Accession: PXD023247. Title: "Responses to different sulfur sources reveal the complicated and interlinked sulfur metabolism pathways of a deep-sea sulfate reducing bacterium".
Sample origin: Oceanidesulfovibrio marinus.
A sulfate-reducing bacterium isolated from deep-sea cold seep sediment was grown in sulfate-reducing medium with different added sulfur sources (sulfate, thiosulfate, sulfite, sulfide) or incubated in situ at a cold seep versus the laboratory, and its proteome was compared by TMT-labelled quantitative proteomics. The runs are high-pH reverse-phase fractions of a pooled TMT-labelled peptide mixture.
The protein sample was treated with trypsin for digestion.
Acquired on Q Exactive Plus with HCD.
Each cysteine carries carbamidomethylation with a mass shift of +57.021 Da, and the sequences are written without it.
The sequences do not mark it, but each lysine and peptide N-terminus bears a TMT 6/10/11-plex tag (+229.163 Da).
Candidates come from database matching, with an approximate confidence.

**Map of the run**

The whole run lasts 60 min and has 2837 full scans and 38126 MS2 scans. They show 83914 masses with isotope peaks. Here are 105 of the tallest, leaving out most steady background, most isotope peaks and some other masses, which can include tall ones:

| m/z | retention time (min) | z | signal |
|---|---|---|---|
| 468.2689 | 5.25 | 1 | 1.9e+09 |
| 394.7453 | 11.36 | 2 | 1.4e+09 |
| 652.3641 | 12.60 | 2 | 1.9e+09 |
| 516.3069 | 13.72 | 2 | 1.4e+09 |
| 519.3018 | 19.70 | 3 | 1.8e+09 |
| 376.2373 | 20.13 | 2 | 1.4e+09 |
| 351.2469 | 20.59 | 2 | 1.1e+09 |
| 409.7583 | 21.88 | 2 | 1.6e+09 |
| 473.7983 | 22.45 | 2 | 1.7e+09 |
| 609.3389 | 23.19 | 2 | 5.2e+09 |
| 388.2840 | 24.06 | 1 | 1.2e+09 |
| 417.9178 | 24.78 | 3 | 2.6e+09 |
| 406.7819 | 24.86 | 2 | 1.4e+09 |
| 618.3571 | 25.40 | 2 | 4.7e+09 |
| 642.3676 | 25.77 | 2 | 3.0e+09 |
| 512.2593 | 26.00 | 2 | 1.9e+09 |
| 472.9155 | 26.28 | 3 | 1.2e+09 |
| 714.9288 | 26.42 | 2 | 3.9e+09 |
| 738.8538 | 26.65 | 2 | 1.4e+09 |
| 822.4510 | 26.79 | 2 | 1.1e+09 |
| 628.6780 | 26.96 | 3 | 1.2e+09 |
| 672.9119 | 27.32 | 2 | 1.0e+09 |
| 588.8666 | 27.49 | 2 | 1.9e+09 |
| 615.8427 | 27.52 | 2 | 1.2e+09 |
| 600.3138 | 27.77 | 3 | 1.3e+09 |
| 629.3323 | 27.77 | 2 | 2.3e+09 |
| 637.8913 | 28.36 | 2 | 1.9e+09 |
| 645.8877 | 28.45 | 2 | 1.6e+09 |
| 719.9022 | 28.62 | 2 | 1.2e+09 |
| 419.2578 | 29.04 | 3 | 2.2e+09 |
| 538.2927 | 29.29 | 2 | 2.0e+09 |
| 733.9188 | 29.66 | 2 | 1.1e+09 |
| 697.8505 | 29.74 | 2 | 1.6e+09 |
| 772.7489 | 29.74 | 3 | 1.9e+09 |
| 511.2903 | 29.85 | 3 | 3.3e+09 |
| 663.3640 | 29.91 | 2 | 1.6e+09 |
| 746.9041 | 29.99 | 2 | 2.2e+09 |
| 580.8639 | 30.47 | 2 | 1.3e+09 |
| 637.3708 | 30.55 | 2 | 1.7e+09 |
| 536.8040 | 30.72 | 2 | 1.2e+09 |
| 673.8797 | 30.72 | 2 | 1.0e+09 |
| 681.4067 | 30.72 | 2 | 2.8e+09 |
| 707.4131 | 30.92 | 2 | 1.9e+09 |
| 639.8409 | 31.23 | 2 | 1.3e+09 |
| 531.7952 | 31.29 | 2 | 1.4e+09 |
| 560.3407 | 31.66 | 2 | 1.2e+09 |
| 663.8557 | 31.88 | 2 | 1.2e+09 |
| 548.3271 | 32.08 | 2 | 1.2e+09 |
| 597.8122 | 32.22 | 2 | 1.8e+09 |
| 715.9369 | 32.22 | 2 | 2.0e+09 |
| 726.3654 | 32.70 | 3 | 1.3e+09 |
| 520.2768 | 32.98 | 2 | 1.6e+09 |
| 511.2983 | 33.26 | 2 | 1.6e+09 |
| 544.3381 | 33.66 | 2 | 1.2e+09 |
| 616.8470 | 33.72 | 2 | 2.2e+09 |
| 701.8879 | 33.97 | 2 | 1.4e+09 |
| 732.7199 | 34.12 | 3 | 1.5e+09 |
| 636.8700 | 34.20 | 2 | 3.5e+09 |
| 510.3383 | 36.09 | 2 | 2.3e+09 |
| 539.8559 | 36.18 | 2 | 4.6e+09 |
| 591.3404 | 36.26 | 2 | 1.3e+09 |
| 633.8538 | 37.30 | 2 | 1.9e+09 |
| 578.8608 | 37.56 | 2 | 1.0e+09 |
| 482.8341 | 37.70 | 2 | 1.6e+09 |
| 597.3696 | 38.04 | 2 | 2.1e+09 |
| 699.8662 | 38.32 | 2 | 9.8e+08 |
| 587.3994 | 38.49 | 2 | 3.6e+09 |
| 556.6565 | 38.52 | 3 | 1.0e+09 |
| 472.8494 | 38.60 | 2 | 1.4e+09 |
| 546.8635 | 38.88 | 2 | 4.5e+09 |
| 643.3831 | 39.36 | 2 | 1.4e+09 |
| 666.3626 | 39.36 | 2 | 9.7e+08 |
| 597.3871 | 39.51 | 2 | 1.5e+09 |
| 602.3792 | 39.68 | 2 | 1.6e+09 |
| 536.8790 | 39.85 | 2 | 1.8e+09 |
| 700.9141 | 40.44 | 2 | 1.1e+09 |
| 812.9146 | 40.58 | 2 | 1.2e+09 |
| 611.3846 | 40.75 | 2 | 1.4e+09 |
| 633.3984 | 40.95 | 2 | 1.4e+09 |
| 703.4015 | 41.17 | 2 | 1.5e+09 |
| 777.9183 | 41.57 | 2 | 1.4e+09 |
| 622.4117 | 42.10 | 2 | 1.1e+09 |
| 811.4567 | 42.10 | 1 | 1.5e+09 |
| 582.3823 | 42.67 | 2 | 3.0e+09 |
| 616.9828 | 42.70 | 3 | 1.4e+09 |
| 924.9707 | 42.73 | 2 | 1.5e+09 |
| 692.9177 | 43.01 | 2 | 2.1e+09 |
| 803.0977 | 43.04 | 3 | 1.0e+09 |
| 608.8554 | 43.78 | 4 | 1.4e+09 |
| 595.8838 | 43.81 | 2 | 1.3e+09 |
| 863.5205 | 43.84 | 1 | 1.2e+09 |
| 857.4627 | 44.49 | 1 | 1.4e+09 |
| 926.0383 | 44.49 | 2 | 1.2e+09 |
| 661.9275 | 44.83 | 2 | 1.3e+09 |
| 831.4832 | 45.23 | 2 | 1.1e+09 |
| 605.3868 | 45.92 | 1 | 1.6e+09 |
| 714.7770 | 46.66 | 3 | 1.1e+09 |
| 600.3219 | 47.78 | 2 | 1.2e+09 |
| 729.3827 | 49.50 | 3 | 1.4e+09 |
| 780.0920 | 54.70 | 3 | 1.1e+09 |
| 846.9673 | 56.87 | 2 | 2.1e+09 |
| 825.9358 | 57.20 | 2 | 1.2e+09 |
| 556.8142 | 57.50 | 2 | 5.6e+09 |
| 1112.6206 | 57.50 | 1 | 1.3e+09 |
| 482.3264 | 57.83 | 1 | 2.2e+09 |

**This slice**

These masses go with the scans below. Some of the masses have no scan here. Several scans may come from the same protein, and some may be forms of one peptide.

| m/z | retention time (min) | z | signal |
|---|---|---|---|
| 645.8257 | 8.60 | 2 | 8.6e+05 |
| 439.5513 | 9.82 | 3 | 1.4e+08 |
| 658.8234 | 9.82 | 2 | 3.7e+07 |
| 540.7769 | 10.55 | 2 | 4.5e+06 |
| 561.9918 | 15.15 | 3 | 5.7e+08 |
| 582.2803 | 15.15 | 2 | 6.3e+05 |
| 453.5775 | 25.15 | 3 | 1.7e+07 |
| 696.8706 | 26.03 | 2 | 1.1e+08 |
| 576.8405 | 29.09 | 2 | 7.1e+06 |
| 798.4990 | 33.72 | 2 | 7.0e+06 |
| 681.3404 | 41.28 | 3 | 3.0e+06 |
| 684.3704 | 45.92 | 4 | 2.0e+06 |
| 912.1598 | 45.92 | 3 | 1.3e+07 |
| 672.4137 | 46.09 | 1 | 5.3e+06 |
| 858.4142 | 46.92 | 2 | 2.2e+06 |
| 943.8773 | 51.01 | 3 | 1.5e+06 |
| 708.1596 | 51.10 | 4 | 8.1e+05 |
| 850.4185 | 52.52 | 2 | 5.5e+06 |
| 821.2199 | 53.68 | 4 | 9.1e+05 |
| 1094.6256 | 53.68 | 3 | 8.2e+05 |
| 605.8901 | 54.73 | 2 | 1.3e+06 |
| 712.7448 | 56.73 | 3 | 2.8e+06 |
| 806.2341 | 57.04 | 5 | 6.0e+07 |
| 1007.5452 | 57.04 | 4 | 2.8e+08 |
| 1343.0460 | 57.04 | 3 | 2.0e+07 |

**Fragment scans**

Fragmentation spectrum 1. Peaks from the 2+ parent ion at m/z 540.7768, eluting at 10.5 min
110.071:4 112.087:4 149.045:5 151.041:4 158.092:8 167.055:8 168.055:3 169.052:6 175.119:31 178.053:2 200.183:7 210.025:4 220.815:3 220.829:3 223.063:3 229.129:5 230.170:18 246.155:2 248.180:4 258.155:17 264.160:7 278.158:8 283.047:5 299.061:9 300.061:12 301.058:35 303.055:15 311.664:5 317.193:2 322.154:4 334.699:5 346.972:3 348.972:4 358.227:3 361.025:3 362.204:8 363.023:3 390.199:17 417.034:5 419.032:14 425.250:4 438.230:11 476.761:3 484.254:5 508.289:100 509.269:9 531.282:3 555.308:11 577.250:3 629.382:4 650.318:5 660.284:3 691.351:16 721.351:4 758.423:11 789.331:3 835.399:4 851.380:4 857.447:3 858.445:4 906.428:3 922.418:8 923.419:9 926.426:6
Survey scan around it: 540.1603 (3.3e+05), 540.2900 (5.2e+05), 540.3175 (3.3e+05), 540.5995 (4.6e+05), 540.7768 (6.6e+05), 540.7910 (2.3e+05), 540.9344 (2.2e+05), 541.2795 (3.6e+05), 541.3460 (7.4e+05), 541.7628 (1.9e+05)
Top hit: CPYANAR
ID confidence: 0.98
Fragment assignments: 112.087 Imm-R-NH3, 158.092 y1-NH3, 175.119 y1, 229.129 y2-NH3, 230.170 cleaved tag, 246.155 y2, 362.204 a1, 390.199 b1, 650.318 b3, 691.351 y6, 721.351 b4, 835.399 b5, 906.428 b6

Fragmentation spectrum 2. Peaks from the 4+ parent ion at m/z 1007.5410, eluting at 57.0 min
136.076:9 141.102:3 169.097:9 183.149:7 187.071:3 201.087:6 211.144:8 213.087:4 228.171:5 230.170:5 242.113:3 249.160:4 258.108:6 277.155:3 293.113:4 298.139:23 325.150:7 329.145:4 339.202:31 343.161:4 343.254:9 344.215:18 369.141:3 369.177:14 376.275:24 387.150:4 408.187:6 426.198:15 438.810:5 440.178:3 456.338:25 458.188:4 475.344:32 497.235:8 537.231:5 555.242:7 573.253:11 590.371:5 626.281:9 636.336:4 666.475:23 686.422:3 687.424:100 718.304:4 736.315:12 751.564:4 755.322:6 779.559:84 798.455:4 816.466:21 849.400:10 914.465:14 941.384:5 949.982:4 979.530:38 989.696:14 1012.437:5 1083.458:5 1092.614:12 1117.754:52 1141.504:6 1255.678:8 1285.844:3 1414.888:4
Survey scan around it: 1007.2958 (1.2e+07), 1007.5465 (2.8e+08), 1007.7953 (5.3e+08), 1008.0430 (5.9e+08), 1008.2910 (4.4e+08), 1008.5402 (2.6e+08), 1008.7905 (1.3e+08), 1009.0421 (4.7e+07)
Top hit: ILPILPIQPAEAGAEEGEAAPGSTTEYIYEPDVK
ID confidence: 0.99
Fragment assignments: 136.076 Imm-Y, 141.102 int. PA-CO, 169.097 int. PA, 183.149 int. LP-CO, 187.071 int. EG, 201.087 int. AE, 211.144 int. LP, 213.087 int. PD, 230.170 cleaved tag, 242.113 int. PGS, 249.160 int. YI-CO, 258.108 int. EAG, 277.155 int. YI, 293.113 int. EY, 298.139 int. PAE, 329.145 int. AEAG, 339.202 int. PIQ, 343.161 int. PGST, 343.254 b1, 344.215 y4^2+, 369.177 int. PAEA, 376.275 y1, 387.150 int. GAEE, 426.198 int. QPAE, 456.338 b2, 475.344 y2, 497.235 int. PAEAGA, 573.253 int. PGSTTE, 590.371 y3, 636.336 int. PIQPAE, 666.475 b4, 687.424 y4, 751.564 a5, 779.559 b5, 798.455 y5-H2O, 816.466 y5, 914.465 y14^2+, 949.982 y15^2+, 979.530 y6, 989.696 b7, 1092.614 y7, 1117.754 b8, 1255.678 y8, 1285.844 b10, 1414.888 b11

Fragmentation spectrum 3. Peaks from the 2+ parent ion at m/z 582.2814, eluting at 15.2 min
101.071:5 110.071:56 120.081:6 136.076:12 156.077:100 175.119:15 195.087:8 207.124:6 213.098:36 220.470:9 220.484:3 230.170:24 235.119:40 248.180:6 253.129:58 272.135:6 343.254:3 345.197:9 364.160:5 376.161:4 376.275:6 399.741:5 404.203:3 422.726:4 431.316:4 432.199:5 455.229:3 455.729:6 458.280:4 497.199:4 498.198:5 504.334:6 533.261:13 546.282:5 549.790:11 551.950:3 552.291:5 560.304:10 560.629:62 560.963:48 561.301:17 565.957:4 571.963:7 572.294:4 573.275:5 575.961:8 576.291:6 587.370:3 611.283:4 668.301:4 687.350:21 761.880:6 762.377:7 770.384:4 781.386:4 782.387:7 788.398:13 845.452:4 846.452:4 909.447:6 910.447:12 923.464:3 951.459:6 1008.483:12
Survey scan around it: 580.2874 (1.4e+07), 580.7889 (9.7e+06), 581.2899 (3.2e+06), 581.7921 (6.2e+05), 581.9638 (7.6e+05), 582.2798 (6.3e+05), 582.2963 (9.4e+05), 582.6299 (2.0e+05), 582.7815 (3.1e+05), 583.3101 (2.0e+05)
Top hit: DINDTYGH
ID confidence: 0.99
Fragment assignments: 110.071 Imm-H, 136.076 Imm-Y, 156.077 y1, 195.087 y2-H2O, 213.098 y2, 230.170 cleaved tag, 345.197 b1, 376.161 y3, 458.280 b2, 573.275 precursor-H2O^2+, 687.350 b4, 770.384 b5-H2O, 788.398 b5, 923.464 a6, 951.459 b6, 1008.483 b7

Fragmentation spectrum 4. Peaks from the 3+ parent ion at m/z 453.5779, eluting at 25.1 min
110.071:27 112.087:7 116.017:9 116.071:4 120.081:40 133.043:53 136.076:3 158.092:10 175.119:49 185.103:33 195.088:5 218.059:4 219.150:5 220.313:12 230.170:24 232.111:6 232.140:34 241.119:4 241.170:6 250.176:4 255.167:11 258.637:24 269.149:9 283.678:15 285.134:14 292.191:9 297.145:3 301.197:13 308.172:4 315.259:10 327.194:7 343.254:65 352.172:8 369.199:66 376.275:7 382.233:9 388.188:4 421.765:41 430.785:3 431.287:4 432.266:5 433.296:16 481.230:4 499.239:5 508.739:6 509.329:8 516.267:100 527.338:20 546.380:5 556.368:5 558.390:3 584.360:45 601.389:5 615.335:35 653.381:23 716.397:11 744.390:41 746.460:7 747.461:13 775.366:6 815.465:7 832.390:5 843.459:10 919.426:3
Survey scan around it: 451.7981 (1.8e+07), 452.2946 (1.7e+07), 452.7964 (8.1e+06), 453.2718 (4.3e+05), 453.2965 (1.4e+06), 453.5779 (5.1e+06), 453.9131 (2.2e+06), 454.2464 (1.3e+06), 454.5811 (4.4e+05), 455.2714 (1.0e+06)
Top hit: LPSGCVFHGR
ID confidence: 0.99
Fragment assignments: 110.071 Imm-H, 112.087 Imm-R-NH3, 120.081 Imm-F, 133.043 Imm-C(cam), 158.092 y1-NH3, 175.119 y1, 185.103 y3^2+, 195.088 int. HG, 218.059 int. GC, 230.170 cleaved tag, 232.140 y2, 258.637 y4^2+, 285.134 int. FH, 308.172 y5^2+, 315.259 a1, 343.254 b1, 352.172 y3-NH3, 369.199 y3, 388.188 y6^2+, 499.239 y4-NH3, 508.739 y9^2+, 509.329 b3-H2O, 516.267 y4, 527.338 b3, 556.368 a4, 584.360 b4, 615.335 y5, 716.397 a5, 744.390 b5, 775.366 y6, 815.465 a6, 832.390 y7, 843.459 b6, 919.426 y8

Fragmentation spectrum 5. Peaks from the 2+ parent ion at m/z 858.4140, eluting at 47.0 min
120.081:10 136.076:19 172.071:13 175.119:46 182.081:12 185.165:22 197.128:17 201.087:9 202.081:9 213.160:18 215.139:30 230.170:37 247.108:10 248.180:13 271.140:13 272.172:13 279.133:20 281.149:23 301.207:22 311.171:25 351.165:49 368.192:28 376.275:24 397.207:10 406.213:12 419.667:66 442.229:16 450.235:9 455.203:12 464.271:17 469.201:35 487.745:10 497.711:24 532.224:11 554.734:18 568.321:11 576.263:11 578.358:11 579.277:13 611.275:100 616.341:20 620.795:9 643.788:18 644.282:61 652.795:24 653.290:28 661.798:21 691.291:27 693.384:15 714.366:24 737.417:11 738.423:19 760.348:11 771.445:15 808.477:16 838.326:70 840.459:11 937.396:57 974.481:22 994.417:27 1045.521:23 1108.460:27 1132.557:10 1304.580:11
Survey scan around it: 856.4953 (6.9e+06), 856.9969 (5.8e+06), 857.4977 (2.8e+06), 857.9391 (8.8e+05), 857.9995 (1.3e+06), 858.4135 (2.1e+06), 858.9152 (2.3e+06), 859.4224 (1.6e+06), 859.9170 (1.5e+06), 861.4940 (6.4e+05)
Top hit: ACDDM(ox)VGNLTLVY
ID confidence: 0.99
Fragment assignments: 136.076 Imm-Y, 182.081 y1, 230.170 cleaved tag, 271.140 int. VGN, 281.149 y2, 301.207 b1, 576.263 b3, 691.291 b4, 838.326 b5, 937.396 b6, 994.417 b7, 1108.460 b8, 1304.580 b10-H2O

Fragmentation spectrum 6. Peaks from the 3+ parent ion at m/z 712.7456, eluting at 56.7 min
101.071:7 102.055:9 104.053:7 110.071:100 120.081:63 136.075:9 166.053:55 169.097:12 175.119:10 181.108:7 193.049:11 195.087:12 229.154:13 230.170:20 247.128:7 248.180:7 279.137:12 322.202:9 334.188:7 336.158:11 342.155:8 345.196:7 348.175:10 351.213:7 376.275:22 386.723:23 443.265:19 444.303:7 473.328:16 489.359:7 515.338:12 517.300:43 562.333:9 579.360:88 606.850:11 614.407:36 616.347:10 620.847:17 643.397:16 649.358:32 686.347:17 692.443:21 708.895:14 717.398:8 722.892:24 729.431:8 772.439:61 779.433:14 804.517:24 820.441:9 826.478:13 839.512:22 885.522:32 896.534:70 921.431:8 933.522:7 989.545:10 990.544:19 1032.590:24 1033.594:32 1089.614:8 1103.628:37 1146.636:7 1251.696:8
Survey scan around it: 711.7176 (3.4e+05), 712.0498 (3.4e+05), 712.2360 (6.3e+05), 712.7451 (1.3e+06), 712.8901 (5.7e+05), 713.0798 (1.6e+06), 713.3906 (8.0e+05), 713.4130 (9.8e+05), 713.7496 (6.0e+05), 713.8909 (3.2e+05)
Top hit: TLAQEIFAHGFLPPRPL
ID confidence: 0.99
Fragment assignments: 101.071 Imm-Q, 102.055 Imm-E, 110.071 Imm-H, 120.081 Imm-F, 195.087 int. HG, 229.154 y2, 230.170 cleaved tag, 342.155 int. HGF, 351.213 int. PPR, 444.303 b2, 515.338 b3, 517.300 y9^2+, 562.333 y5-NH3, 579.360 y5, 620.847 b9^2+, 643.397 b4, 649.358 b10^2+, 692.443 y6, 722.892 b11^2+, 772.439 b5, 779.433 b12^2+, 839.512 y7, 885.522 b6, 896.534 y8, 1032.590 b7, 1033.594 y9, 1103.628 b8, 1251.696 y11

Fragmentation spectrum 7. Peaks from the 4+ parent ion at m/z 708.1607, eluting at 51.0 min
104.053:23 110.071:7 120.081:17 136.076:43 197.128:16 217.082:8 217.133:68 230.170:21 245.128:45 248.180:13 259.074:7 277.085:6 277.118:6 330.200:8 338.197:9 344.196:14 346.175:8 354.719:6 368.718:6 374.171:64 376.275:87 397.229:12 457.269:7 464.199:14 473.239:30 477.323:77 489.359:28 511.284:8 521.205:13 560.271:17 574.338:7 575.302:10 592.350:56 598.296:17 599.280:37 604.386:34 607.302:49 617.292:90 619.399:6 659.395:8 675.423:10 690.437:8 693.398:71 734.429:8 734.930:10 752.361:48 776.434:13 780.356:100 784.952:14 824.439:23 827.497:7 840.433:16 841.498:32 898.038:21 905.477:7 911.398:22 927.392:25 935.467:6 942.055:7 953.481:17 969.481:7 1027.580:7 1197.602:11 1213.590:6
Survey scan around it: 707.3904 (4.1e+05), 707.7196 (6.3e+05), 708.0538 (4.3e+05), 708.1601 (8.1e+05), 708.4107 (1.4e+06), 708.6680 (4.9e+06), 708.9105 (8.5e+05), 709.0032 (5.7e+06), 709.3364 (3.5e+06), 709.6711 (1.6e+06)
Top hit: YILAPVGVRPGDTLLSGDTADIK
ID confidence: 0.99
Fragment assignments: 136.076 Imm-Y, 230.170 cleaved tag, 376.275 y1, 489.359 y2, 604.386 y3, 619.399 b3, 675.423 y4, 690.437 b4, 734.429 b12^2+, 734.930 b12^2+ M+1, 776.434 b13-NH3^2+, 784.952 b13^2+, 841.498 b14^2+, 898.038 b15^2+, 1027.580 b18^2+

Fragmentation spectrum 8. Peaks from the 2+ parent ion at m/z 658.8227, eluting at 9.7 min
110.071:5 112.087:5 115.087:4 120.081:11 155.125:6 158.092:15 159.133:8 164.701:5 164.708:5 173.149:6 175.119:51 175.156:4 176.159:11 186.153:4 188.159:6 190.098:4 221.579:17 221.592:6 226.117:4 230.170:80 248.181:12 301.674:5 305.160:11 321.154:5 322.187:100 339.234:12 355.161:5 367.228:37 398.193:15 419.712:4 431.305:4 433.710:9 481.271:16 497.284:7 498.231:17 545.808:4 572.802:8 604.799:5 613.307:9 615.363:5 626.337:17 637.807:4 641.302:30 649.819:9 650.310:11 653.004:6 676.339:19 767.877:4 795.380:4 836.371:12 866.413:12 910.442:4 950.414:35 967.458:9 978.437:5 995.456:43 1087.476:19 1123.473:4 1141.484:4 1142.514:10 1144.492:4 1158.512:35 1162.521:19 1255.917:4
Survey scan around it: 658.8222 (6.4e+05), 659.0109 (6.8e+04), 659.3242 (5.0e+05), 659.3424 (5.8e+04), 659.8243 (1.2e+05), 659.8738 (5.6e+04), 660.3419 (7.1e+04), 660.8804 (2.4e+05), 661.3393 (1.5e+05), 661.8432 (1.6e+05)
Top hit: HNCPGAEFR
ID confidence: 0.99
Fragment assignments: 110.071 Imm-H, 112.087 Imm-R-NH3, 120.081 Imm-F, 158.092 y1-NH3, 175.119 y1, 226.117 int. PGA, 230.170 cleaved tag, 305.160 y2-NH3, 322.187 y2, 339.234 a1, 355.161 int. PGAE, 367.228 b1, 398.193 b5^2+, 433.710 b6^2+, 481.271 b2, 498.231 b7^2+, 613.307 a3, 641.302 b3, 649.819 precursor-H2O^2+, 650.310 precursor-NH3^2+, 676.339 y6, 795.380 b5, 836.371 y7, 866.413 b6, 950.414 y8, 967.458 a7, 978.437 b7-NH3, 995.456 b7, 1142.514 b8

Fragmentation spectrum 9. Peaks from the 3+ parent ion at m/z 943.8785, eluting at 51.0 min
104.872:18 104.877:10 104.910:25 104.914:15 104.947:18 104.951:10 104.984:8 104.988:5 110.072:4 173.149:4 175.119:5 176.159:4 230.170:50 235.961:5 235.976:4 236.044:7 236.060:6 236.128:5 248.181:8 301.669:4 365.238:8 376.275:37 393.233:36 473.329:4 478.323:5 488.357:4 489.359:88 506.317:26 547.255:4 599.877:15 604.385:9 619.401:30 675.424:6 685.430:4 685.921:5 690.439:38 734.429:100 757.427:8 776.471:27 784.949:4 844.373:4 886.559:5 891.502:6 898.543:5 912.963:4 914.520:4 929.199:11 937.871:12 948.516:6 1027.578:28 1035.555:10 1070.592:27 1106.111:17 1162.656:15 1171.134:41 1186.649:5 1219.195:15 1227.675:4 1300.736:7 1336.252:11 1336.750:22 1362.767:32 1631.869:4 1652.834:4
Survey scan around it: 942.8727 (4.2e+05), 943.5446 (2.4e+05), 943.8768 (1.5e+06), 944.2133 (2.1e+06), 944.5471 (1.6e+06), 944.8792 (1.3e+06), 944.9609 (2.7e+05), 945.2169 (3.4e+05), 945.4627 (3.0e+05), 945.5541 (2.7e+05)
Same neutral mass as scan 7, at another charge and at about the same time. Shared peaks include that scan's b4, b12^2+, b13^2+, b18^2+, y1, y2, y3 and y4.
Top hit: YILAPVGVRPGDTLLSGDTADIK
ID confidence: 0.99
Fragment assignments: 230.170 cleaved tag, 365.238 a1, 376.275 y1, 393.233 b1, 478.323 a2, 489.359 y2, 506.317 b2, 599.877 b9^2+, 604.385 y3, 619.401 b3, 675.424 y4, 690.439 b4, 734.429 b12^2+, 776.471 y5, 784.949 b13^2+, 886.559 b6, 891.502 y6, 937.871 precursor-H2O^3+, 948.516 y7, 1027.578 b18^2+, 1035.555 y8, 1070.592 y19^2+, 1106.111 y20^2+, 1162.656 y21^2+, 1171.134 b21^2+, 1219.195 y22^2+, 1227.675 b22^2+, 1362.767 y11, 1631.869 y14

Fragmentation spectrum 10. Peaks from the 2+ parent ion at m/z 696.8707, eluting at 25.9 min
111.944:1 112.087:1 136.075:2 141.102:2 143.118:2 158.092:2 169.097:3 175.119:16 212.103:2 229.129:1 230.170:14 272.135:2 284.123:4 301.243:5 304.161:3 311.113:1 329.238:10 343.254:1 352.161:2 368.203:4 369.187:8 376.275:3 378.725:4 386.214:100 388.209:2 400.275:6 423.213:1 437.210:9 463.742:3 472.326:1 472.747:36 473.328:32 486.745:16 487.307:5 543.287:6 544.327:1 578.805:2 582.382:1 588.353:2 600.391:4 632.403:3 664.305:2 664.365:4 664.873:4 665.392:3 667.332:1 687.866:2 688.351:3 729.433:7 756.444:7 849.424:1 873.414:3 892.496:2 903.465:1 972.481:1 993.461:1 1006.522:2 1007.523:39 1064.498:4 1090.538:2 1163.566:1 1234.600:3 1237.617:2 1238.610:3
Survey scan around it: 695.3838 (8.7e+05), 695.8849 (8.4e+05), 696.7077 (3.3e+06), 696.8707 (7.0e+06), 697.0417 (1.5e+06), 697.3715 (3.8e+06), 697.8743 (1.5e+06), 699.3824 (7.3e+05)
Top hit: VASIEYDPNR
ID confidence: 0.99
Fragment assignments: 112.087 Imm-R-NH3, 136.075 Imm-Y, 158.092 y1-NH3, 175.119 y1, 212.103 int. PN, 230.170 cleaved tag, 272.135 y2-NH3, 301.243 a1, 329.238 b1, 368.203 y3-H2O, 369.187 y3-NH3, 386.214 y3, 400.275 b2, 487.307 b3, 582.382 b4-H2O, 600.391 b4, 664.305 y5, 687.866 precursor-H2O^2+, 688.351 precursor-NH3^2+, 729.433 b5, 892.496 b6, 993.461 y8, 1007.523 b7, 1064.498 y9

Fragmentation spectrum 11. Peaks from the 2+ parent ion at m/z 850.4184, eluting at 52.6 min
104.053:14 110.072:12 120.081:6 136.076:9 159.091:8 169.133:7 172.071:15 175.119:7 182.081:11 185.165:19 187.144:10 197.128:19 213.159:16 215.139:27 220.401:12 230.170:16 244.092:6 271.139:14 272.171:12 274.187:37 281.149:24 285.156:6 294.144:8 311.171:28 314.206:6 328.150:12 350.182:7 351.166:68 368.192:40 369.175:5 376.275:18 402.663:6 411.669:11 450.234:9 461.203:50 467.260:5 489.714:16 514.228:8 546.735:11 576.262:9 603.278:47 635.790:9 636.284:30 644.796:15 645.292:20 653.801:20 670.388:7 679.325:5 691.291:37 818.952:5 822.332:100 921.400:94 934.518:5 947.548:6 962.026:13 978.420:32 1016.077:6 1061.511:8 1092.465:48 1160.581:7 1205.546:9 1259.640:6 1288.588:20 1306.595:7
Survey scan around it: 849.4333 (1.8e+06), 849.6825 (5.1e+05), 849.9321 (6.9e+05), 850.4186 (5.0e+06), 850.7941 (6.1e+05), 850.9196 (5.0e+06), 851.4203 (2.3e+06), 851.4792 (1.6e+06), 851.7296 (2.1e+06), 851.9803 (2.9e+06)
Compared with scan 5, the neutral mass is about 15.99 Da lighter. Shared peaks include scan 5's b3, b4, y1 and y2. Moved by the same mass: scan 5's b5 to 822.332, b6 to 921.400, b7 to 978.420, b8 to 1092.465.
Top hit: ACDDMVGNLTLVY
ID confidence: 0.99
Fragment assignments: 104.053 Imm-M, 136.076 Imm-Y, 182.081 y1, 230.170 cleaved tag, 271.139 int. VGN, 281.149 y2, 285.156 int. GNL, 314.206 int. TLV, 576.262 b3, 691.291 b4, 822.332 b5, 921.400 b6, 978.420 b7, 1092.465 b8, 1205.546 b9, 1288.588 b10-H2O, 1306.595 b10

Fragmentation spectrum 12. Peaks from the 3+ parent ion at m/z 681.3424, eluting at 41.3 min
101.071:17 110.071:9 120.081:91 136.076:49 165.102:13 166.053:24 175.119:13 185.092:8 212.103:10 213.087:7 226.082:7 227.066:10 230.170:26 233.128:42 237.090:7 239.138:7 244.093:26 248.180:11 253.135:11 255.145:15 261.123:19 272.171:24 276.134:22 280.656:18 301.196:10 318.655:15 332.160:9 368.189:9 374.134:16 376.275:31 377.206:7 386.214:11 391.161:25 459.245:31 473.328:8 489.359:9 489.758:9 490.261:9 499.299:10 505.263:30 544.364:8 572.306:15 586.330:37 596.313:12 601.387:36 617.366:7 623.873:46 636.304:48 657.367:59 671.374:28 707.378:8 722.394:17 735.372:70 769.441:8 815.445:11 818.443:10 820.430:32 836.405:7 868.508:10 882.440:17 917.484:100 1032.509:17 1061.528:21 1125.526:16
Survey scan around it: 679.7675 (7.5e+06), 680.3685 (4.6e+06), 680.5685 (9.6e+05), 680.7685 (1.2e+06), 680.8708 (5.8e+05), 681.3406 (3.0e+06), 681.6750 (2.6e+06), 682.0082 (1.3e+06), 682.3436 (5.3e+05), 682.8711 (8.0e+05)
Top hit: M(ox)QMVFQDPYASLNPR
ID confidence: 0.99
Fragment assignments: 101.071 Imm-Q, 120.081 Imm-F, 136.076 Imm-Y, 175.119 y1, 185.092 int. DP-CO, 212.103 int. NP, 213.087 int. DP, 230.170 cleaved tag, 233.128 int. PY-CO, 244.093 int. QD, 255.145 y2-NH3, 261.123 int. PY, 272.171 y2, 276.134 int. FQ, 332.160 int. PYA, 377.206 b1, 386.214 y3, 391.161 int. FQD, 459.245 y8^2+, 499.299 y4, 505.263 b2, 572.306 b3-CH4SO, 586.330 y5, 636.304 b3, 657.367 y6, 671.374 b4-CH4SO, 707.378 a4, 735.372 b4, 818.443 b5-CH4SO, 820.430 y7, 882.440 b5, 917.484 y8, 1032.509 y9, 1061.528 b7-CH4SO, 1125.526 b7

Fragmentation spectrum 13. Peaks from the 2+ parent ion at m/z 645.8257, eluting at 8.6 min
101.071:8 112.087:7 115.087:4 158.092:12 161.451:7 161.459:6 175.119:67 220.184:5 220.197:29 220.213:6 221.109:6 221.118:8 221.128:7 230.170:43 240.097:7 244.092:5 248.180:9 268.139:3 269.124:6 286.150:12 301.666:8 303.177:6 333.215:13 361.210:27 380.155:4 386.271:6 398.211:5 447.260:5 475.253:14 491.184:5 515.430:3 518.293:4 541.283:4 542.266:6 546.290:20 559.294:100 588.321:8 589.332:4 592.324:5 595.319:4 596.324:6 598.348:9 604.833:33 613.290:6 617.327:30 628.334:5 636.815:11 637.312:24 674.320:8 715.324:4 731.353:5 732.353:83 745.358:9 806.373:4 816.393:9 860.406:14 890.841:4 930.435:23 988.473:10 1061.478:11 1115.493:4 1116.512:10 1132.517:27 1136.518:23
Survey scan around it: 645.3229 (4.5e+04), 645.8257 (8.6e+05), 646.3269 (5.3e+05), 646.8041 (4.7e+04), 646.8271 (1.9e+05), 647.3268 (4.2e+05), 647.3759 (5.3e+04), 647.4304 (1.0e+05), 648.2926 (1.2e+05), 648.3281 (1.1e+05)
Top hit: MNAADQQQR
ID confidence: 0.99
Fragment assignments: 101.071 Imm-Q, 112.087 Imm-R-NH3, 158.092 y1-NH3, 175.119 y1, 230.170 cleaved tag, 244.092 int. DQ, 286.150 y2-NH3, 303.177 y2, 333.215 a1, 361.210 b1, 447.260 a2, 475.253 b2, 518.293 a3, 541.283 y4-H2O, 542.266 y4-NH3, 546.290 b3, 559.294 y4, 589.332 a4, 617.327 b4, 636.815 precursor-H2O^2+, 637.312 precursor-NH3^2+, 674.320 y5, 715.324 b5-NH3, 732.353 b5, 745.358 y6, 816.393 y7, 860.406 b6, 930.435 y8, 988.473 b7

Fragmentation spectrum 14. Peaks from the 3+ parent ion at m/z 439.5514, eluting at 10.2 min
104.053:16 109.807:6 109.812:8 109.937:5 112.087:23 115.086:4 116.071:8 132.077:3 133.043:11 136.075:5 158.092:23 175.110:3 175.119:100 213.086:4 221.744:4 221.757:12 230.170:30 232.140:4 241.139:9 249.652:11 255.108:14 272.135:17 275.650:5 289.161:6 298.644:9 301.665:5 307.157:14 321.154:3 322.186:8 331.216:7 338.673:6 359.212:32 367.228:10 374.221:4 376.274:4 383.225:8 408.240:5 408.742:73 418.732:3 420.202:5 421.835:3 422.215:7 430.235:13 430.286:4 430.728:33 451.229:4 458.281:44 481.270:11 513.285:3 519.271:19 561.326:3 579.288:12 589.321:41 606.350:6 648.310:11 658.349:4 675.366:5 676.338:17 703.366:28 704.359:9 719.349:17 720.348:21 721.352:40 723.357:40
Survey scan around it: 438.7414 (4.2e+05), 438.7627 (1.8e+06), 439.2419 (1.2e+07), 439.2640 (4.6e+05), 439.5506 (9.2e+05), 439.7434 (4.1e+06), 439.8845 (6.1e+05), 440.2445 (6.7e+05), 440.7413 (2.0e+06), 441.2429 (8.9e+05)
Same neutral mass as scan 8, in a different charge state and at about the same time. Recurring here: scan 8's b1, b2, y1, y2 and y6.
Top hit: HNCPGAEFR
ID confidence: 0.99
Fragment assignments: 112.087 Imm-R-NH3, 133.043 Imm-C(cam), 158.092 y1-NH3, 175.119 y1, 230.170 cleaved tag, 241.139 b2^2+, 321.154 b3^2+, 322.186 y2, 338.673 y6^2+, 367.228 b1, 451.229 y3, 481.270 b2, 579.288 y5, 676.338 y6, 720.348 b4-H2O

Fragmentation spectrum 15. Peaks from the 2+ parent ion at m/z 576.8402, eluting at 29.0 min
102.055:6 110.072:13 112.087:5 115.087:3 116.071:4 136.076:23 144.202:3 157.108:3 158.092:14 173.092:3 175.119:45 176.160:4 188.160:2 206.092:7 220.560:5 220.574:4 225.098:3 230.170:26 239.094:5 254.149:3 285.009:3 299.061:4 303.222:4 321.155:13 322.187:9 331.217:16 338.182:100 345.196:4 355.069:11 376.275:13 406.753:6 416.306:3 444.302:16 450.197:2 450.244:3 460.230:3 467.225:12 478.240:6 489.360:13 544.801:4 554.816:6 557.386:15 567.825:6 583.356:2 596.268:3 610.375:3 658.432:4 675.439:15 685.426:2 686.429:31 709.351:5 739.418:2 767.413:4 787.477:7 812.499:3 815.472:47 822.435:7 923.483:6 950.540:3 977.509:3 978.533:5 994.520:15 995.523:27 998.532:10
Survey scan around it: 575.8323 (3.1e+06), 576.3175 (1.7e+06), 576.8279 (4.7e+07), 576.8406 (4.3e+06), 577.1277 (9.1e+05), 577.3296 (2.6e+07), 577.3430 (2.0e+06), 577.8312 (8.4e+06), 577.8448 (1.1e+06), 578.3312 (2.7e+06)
Top hit: no reliable match

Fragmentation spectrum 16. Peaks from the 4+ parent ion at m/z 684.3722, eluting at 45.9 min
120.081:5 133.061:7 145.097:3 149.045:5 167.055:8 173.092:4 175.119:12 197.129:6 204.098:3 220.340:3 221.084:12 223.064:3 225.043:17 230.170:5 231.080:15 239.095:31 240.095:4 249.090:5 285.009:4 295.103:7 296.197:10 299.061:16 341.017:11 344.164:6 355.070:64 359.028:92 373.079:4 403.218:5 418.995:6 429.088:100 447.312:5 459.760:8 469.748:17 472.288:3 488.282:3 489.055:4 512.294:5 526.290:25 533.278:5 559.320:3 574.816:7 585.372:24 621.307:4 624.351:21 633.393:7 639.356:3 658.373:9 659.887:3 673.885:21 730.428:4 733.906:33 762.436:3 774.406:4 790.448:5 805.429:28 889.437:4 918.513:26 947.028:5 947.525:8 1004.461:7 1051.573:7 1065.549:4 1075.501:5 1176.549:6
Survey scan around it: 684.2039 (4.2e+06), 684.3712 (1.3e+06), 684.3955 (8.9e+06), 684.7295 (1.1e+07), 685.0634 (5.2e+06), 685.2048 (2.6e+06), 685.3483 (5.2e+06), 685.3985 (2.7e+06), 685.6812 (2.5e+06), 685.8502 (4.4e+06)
Top hit: GATHLNDIPVVIVTADDNTAALER
ID confidence: 0.99
Fragment assignments: 175.119 y1, 230.170 cleaved tag, 469.748 b7^2+, 488.282 y4, 526.290 b8^2+, 559.320 y5, 574.816 b9^2+, 624.351 b10^2+, 673.885 b11^2+, 730.428 b12^2+, 774.406 y7, 889.437 y8, 1004.461 y9, 1051.573 b8, 1075.501 y10, 1176.549 y11

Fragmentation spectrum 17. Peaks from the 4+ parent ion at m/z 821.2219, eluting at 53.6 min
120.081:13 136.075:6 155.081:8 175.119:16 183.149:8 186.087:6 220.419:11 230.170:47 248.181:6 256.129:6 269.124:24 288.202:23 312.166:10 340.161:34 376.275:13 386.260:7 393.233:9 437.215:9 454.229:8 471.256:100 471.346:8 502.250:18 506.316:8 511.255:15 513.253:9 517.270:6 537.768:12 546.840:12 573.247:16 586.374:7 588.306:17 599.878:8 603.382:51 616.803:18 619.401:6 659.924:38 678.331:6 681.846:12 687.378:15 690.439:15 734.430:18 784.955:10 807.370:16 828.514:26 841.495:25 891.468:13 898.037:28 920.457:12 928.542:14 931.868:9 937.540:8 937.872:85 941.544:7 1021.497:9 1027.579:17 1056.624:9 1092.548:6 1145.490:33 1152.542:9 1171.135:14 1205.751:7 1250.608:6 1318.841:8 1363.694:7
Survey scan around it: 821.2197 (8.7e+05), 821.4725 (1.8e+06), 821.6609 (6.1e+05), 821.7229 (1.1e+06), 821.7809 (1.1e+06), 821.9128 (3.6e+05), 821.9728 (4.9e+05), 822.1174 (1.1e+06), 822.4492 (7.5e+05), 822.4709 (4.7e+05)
Relative to scan 7, this peptide measures about 452.24 Da heavier. Recurring here: scan 7's b3, b4, b12^2+, b13^2+, b14^2+, b15^2+ and b18^2+. Moved by the same mass: scan 7's y1 to 828.514 (y6 here), y3 to 1056.624 (y8 here).
Top hit: YILAPVGVRPGDTLLSGDTADIKPGNAL
ID confidence: 0.99
Fragment assignments: 136.075 Imm-Y, 230.170 cleaved tag, 269.124 int. PGN, 340.161 int. PGNA, 393.233 b1, 454.229 y5-NH3, 471.256 y5, 506.316 b2, 586.374 int. DIK, 599.878 b9^2+, 619.401 b3, 690.439 b4, 734.430 b12^2+, 784.955 b13^2+, 828.514 y6, 841.495 b14^2+, 898.037 b15^2+, 937.872 b23^3+, 1027.579 b18^2+, 1056.624 y8, 1171.135 b21^2+

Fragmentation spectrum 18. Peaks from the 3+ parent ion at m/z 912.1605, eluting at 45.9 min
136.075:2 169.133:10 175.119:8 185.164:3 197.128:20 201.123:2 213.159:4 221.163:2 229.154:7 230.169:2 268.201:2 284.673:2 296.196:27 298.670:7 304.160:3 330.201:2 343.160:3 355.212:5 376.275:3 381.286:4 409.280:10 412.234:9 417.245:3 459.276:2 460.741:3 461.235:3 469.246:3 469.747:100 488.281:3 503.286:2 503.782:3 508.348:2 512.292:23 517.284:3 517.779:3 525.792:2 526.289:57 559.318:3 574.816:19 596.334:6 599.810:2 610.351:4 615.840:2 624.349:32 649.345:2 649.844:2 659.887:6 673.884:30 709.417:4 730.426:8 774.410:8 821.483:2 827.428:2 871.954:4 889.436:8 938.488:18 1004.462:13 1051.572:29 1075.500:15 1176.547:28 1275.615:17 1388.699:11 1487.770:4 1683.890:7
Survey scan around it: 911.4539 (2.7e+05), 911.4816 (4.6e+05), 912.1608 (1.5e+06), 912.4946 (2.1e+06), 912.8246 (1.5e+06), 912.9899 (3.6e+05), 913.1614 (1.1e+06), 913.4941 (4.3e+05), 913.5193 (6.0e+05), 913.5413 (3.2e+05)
The same neutral mass as scan 16, at another charge and at about the same time. The peaks in common include scan 16's y1, y4, y5, y7, y8, y9, y10 and y11.
Top hit: GATHLNDIPVVIVTADDNTAALER
ID confidence: 0.99
Fragment assignments: 169.133 int. PV-CO, 175.119 y1, 185.164 int. VI-CO, 197.128 int. PV, 201.123 int. VT, 213.159 int. VI, 230.169 cleaved tag, 296.196 int. PVV, 298.670 b4^2+, 304.160 y2, 343.160 int. LND, 355.212 b5^2+, 409.280 int. IPVV, 412.234 b6^2+, 417.245 y3, 459.276 b3, 460.741 b7-H2O^2+, 461.235 b7-NH3^2+, 469.747 b7^2+, 488.281 y4, 508.348 int. PVVIV, 517.284 b8-H2O^2+, 517.779 b8-NH3^2+, 526.289 b8^2+, 559.318 y5, 574.816 b9^2+, 596.334 b4, 615.840 b10-NH3^2+, 624.349 b10^2+, 673.884 b11^2+, 709.417 b5, 730.426 b12^2+, 774.410 y7, 821.483 b14-H2O^2+, 889.436 y8, 938.488 b7, 1004.462 y9, 1051.572 b8, 1075.500 y10, 1176.547 y11, 1275.615 y12, 1388.699 y13, 1487.770 y14, 1683.890 y16

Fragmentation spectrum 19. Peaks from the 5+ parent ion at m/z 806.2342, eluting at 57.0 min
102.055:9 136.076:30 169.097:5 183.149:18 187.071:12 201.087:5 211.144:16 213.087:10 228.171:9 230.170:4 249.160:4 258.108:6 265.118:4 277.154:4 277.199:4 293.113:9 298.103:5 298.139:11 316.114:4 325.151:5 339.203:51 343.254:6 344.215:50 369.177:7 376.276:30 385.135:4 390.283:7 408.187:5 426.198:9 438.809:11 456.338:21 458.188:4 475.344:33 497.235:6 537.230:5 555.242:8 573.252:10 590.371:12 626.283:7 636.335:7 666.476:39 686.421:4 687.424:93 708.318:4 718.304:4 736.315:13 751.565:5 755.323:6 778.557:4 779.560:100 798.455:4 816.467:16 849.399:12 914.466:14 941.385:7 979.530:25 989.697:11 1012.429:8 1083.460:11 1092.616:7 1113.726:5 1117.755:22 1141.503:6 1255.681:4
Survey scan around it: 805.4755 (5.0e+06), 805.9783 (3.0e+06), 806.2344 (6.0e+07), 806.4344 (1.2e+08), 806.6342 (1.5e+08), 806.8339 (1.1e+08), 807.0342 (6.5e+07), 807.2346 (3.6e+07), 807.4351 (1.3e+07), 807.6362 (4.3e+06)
The same neutral mass as scan 2, at another charge and at about the same time. Recurring here: scan 2's y3, y4, y4^2+, y5, y6, y7, y8 and y14^2+.
Top hit: ILPILPIQPAEAGAEEGEAAPGSTTEYIYEPDVK
ID confidence: 0.90
Fragment assignments: 102.055 Imm-E, 136.076 Imm-Y, 169.097 int. PA, 183.149 int. LP-CO, 187.071 int. EG, 201.087 int. AE, 211.144 int. LP, 213.087 int. PD, 230.170 cleaved tag, 249.160 int. YI-CO, 258.108 int. EAG, 265.118 int. EY-CO, 277.154 int. YI, 293.113 int. EY, 298.103 int. EEG-H2O, 298.139 int. PAE, 316.114 int. EEG, 339.203 int. PIQ, 343.254 b1, 344.215 y4^2+, 369.177 int. PAEA, 376.276 y1, 426.198 int. QPAE, 456.338 b2, 475.344 y2, 497.235 int. PAEAGA, 573.252 int. PGSTTE, 590.371 y3, 636.335 int. PIQPAE, 666.476 b4, 687.424 y4, 751.565 a5, 779.560 b5, 798.455 y5-H2O, 816.467 y5, 914.466 y14^2+, 979.530 y6, 989.697 b7, 1092.616 y7, 1117.755 b8, 1255.681 y8

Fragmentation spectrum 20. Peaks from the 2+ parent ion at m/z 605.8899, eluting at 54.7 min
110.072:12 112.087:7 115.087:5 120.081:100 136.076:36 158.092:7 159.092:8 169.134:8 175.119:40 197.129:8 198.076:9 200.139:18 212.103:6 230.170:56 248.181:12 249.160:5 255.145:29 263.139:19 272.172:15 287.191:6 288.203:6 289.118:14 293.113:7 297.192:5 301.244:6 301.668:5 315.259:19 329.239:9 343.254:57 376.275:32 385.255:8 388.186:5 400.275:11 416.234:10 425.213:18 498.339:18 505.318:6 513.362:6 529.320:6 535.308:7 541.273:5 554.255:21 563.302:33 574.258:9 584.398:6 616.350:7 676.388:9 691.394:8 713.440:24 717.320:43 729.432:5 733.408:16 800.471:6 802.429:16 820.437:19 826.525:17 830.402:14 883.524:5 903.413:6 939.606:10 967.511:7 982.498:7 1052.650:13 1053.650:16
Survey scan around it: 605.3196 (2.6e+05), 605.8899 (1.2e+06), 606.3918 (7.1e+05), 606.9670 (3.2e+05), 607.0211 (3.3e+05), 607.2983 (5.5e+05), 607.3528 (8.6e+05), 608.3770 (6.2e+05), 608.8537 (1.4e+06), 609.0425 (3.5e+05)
Top hit: GLLAELLPR
ID confidence: 0.99
Fragment assignments: 112.087 Imm-R-NH3, 158.092 y1-NH3, 175.119 y1, 230.170 cleaved tag, 255.145 y2-NH3, 272.172 y2, 287.191 b1, 385.255 y3, 400.275 b2, 498.339 y4, 513.362 b3, 584.398 b4, 713.440 b5, 826.525 b6, 939.606 b7

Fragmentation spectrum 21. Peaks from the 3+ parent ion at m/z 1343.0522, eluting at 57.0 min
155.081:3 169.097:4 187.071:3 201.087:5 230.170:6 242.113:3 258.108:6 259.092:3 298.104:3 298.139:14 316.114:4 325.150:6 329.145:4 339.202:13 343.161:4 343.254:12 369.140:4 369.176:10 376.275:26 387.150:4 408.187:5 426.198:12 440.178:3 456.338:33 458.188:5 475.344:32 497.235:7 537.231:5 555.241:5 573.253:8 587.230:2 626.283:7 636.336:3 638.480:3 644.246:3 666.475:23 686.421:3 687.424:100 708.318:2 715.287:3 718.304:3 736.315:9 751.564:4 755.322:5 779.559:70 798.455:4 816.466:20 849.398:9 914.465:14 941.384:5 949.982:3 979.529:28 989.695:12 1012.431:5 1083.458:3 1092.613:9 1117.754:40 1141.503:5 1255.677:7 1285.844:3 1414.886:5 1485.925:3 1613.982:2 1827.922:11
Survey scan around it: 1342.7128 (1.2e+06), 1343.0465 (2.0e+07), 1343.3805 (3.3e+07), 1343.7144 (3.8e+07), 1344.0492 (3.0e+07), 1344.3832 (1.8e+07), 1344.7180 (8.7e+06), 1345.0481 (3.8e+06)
The same neutral mass as scan 2, in a different charge state and at about the same time. Recurring here: that scan's y2, y4, y5, y6, y7, y8, y14^2+ and y15^2+.
Top hit: ILPILPIQPAEAGAEEGEAAPGSTTEYIYEPDVK
ID confidence: 0.99
Fragment assignments: 155.081 int. PG, 169.097 int. PA, 187.071 int. EG, 201.087 int. AE, 230.170 cleaved tag, 242.113 int. PGS, 258.108 int. EAG, 259.092 int. EE, 298.104 int. EEG-H2O, 298.139 int. PAE, 316.114 int. EEG, 329.145 int. AEAG, 339.202 int. PIQ, 343.161 int. PGST, 343.254 b1, 369.176 int. PAEA, 376.275 y1, 387.150 int. GAEE, 426.198 int. QPAE, 456.338 b2, 475.344 y2, 497.235 int. PAEAGA, 573.253 int. PGSTTE, 636.336 int. PIQPAE, 638.480 a4, 666.475 b4, 687.424 y4, 751.564 a5, 779.559 b5, 798.455 y5-H2O, 816.466 y5, 914.465 y14^2+, 949.982 y15^2+, 979.529 y6, 989.695 b7, 1092.613 y7, 1117.754 b8, 1255.677 y8, 1285.844 b10, 1414.886 b11, 1485.925 b12, 1613.982 b14, 1827.922 y14

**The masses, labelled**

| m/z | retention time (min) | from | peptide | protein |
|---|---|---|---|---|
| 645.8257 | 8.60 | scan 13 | MNAADQQQR | Methyltransferase domain-containing protein (A0ABX6ND65) |
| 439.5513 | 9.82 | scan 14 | HNCPGAEFR | Methyltransferase domain-containing protein (A0ABX6ND65) |
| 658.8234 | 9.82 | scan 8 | HNCPGAEFR | Methyltransferase domain-containing protein (A0ABX6ND65) |
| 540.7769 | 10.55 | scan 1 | CPYANAR | ABC transporter ATP-binding protein (A0A6P1ZB28) |
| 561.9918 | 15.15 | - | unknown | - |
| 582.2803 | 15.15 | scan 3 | DINDTYGH | diguanylate cyclase (A0A6P1ZJF7) |
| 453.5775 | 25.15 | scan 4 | LPSGCVFHGR | ABC transporter ATP-binding protein (A0A6P1ZB28) |
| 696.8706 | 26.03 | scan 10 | VASIEYDPNR | rplB |
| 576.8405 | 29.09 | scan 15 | unknown | - |
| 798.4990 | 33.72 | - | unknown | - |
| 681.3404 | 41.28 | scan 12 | M(ox)QMVFQDPYASLNPR | ABC transporter ATP-binding protein (A0A6P1ZB28) |
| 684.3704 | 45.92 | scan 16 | GATHLNDIPVVIVTADDNTAALER | diguanylate cyclase (A0A6P1ZJF7) |
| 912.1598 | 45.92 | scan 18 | GATHLNDIPVVIVTADDNTAALER | diguanylate cyclase (A0A6P1ZJF7) |
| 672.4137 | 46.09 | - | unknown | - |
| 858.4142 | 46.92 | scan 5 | ACDDM(ox)VGNLTLVY | atpG |
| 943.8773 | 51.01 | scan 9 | YILAPVGVRPGDTLLSGDTADIK | rplB |
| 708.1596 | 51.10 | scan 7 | YILAPVGVRPGDTLLSGDTADIK | rplB |
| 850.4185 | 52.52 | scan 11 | ACDDMVGNLTLVY | atpG |
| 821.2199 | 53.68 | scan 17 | YILAPVGVRPGDTLLSGDTADIKPGNAL | rplB |
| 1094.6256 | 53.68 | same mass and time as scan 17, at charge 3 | YILAPVGVRPGDTLLSGDTADIKPGNAL | rplB |
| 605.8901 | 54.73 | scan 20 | GLLAELLPR | atpG |
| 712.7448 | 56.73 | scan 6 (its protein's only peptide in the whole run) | TLAQEIFAHGFLPPRPL | DUF4445 domain-containing protein (A0ABX6NJQ4) (rests on one peptide) |
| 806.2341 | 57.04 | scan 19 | ILPILPIQPAEAGAEEGEAAPGSTTEYIYEPDVK | atpG |
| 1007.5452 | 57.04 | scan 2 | ILPILPIQPAEAGAEEGEAAPGSTTEYIYEPDVK | atpG |
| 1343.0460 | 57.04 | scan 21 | ILPILPIQPAEAGAEEGEAAPGSTTEYIYEPDVK | atpG |

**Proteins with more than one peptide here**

- Scans 1, 4 and 12: 3 peptides of ABC transporter ATP-binding protein (DQK91_19535, A0A6P1ZB28). These scans cover residues 105-119 and 296-312 of its 345 residues.
- Scans 2, 5, 11, 19, 20 and 21: 3 peptides of ATP synthase gamma chain (atpG, A0A6P1ZK43). These scans cover residues 186-228 and 259-271 of its 295 residues.
- Scans 3, 16 and 18: 2 peptides of diguanylate cyclase (DQK91_11710, A0A6P1ZJF7). These scans cover residues 76-99 and 204-211 of its 339 residues.
- Scans 7, 9, 10 and 17: 3 peptides of Large ribosomal subunit protein uL2 (rplB, A0A6P1ZCN1). These scans cover residues 78-87 and 103-130 of its 276 residues.
- Scans 8, 13 and 14: 2 peptides of Methyltransferase domain-containing protein (E8L03_00625, A0ABX6ND65). These scans cover residues 4-12 and 104-112 of its 243 residues.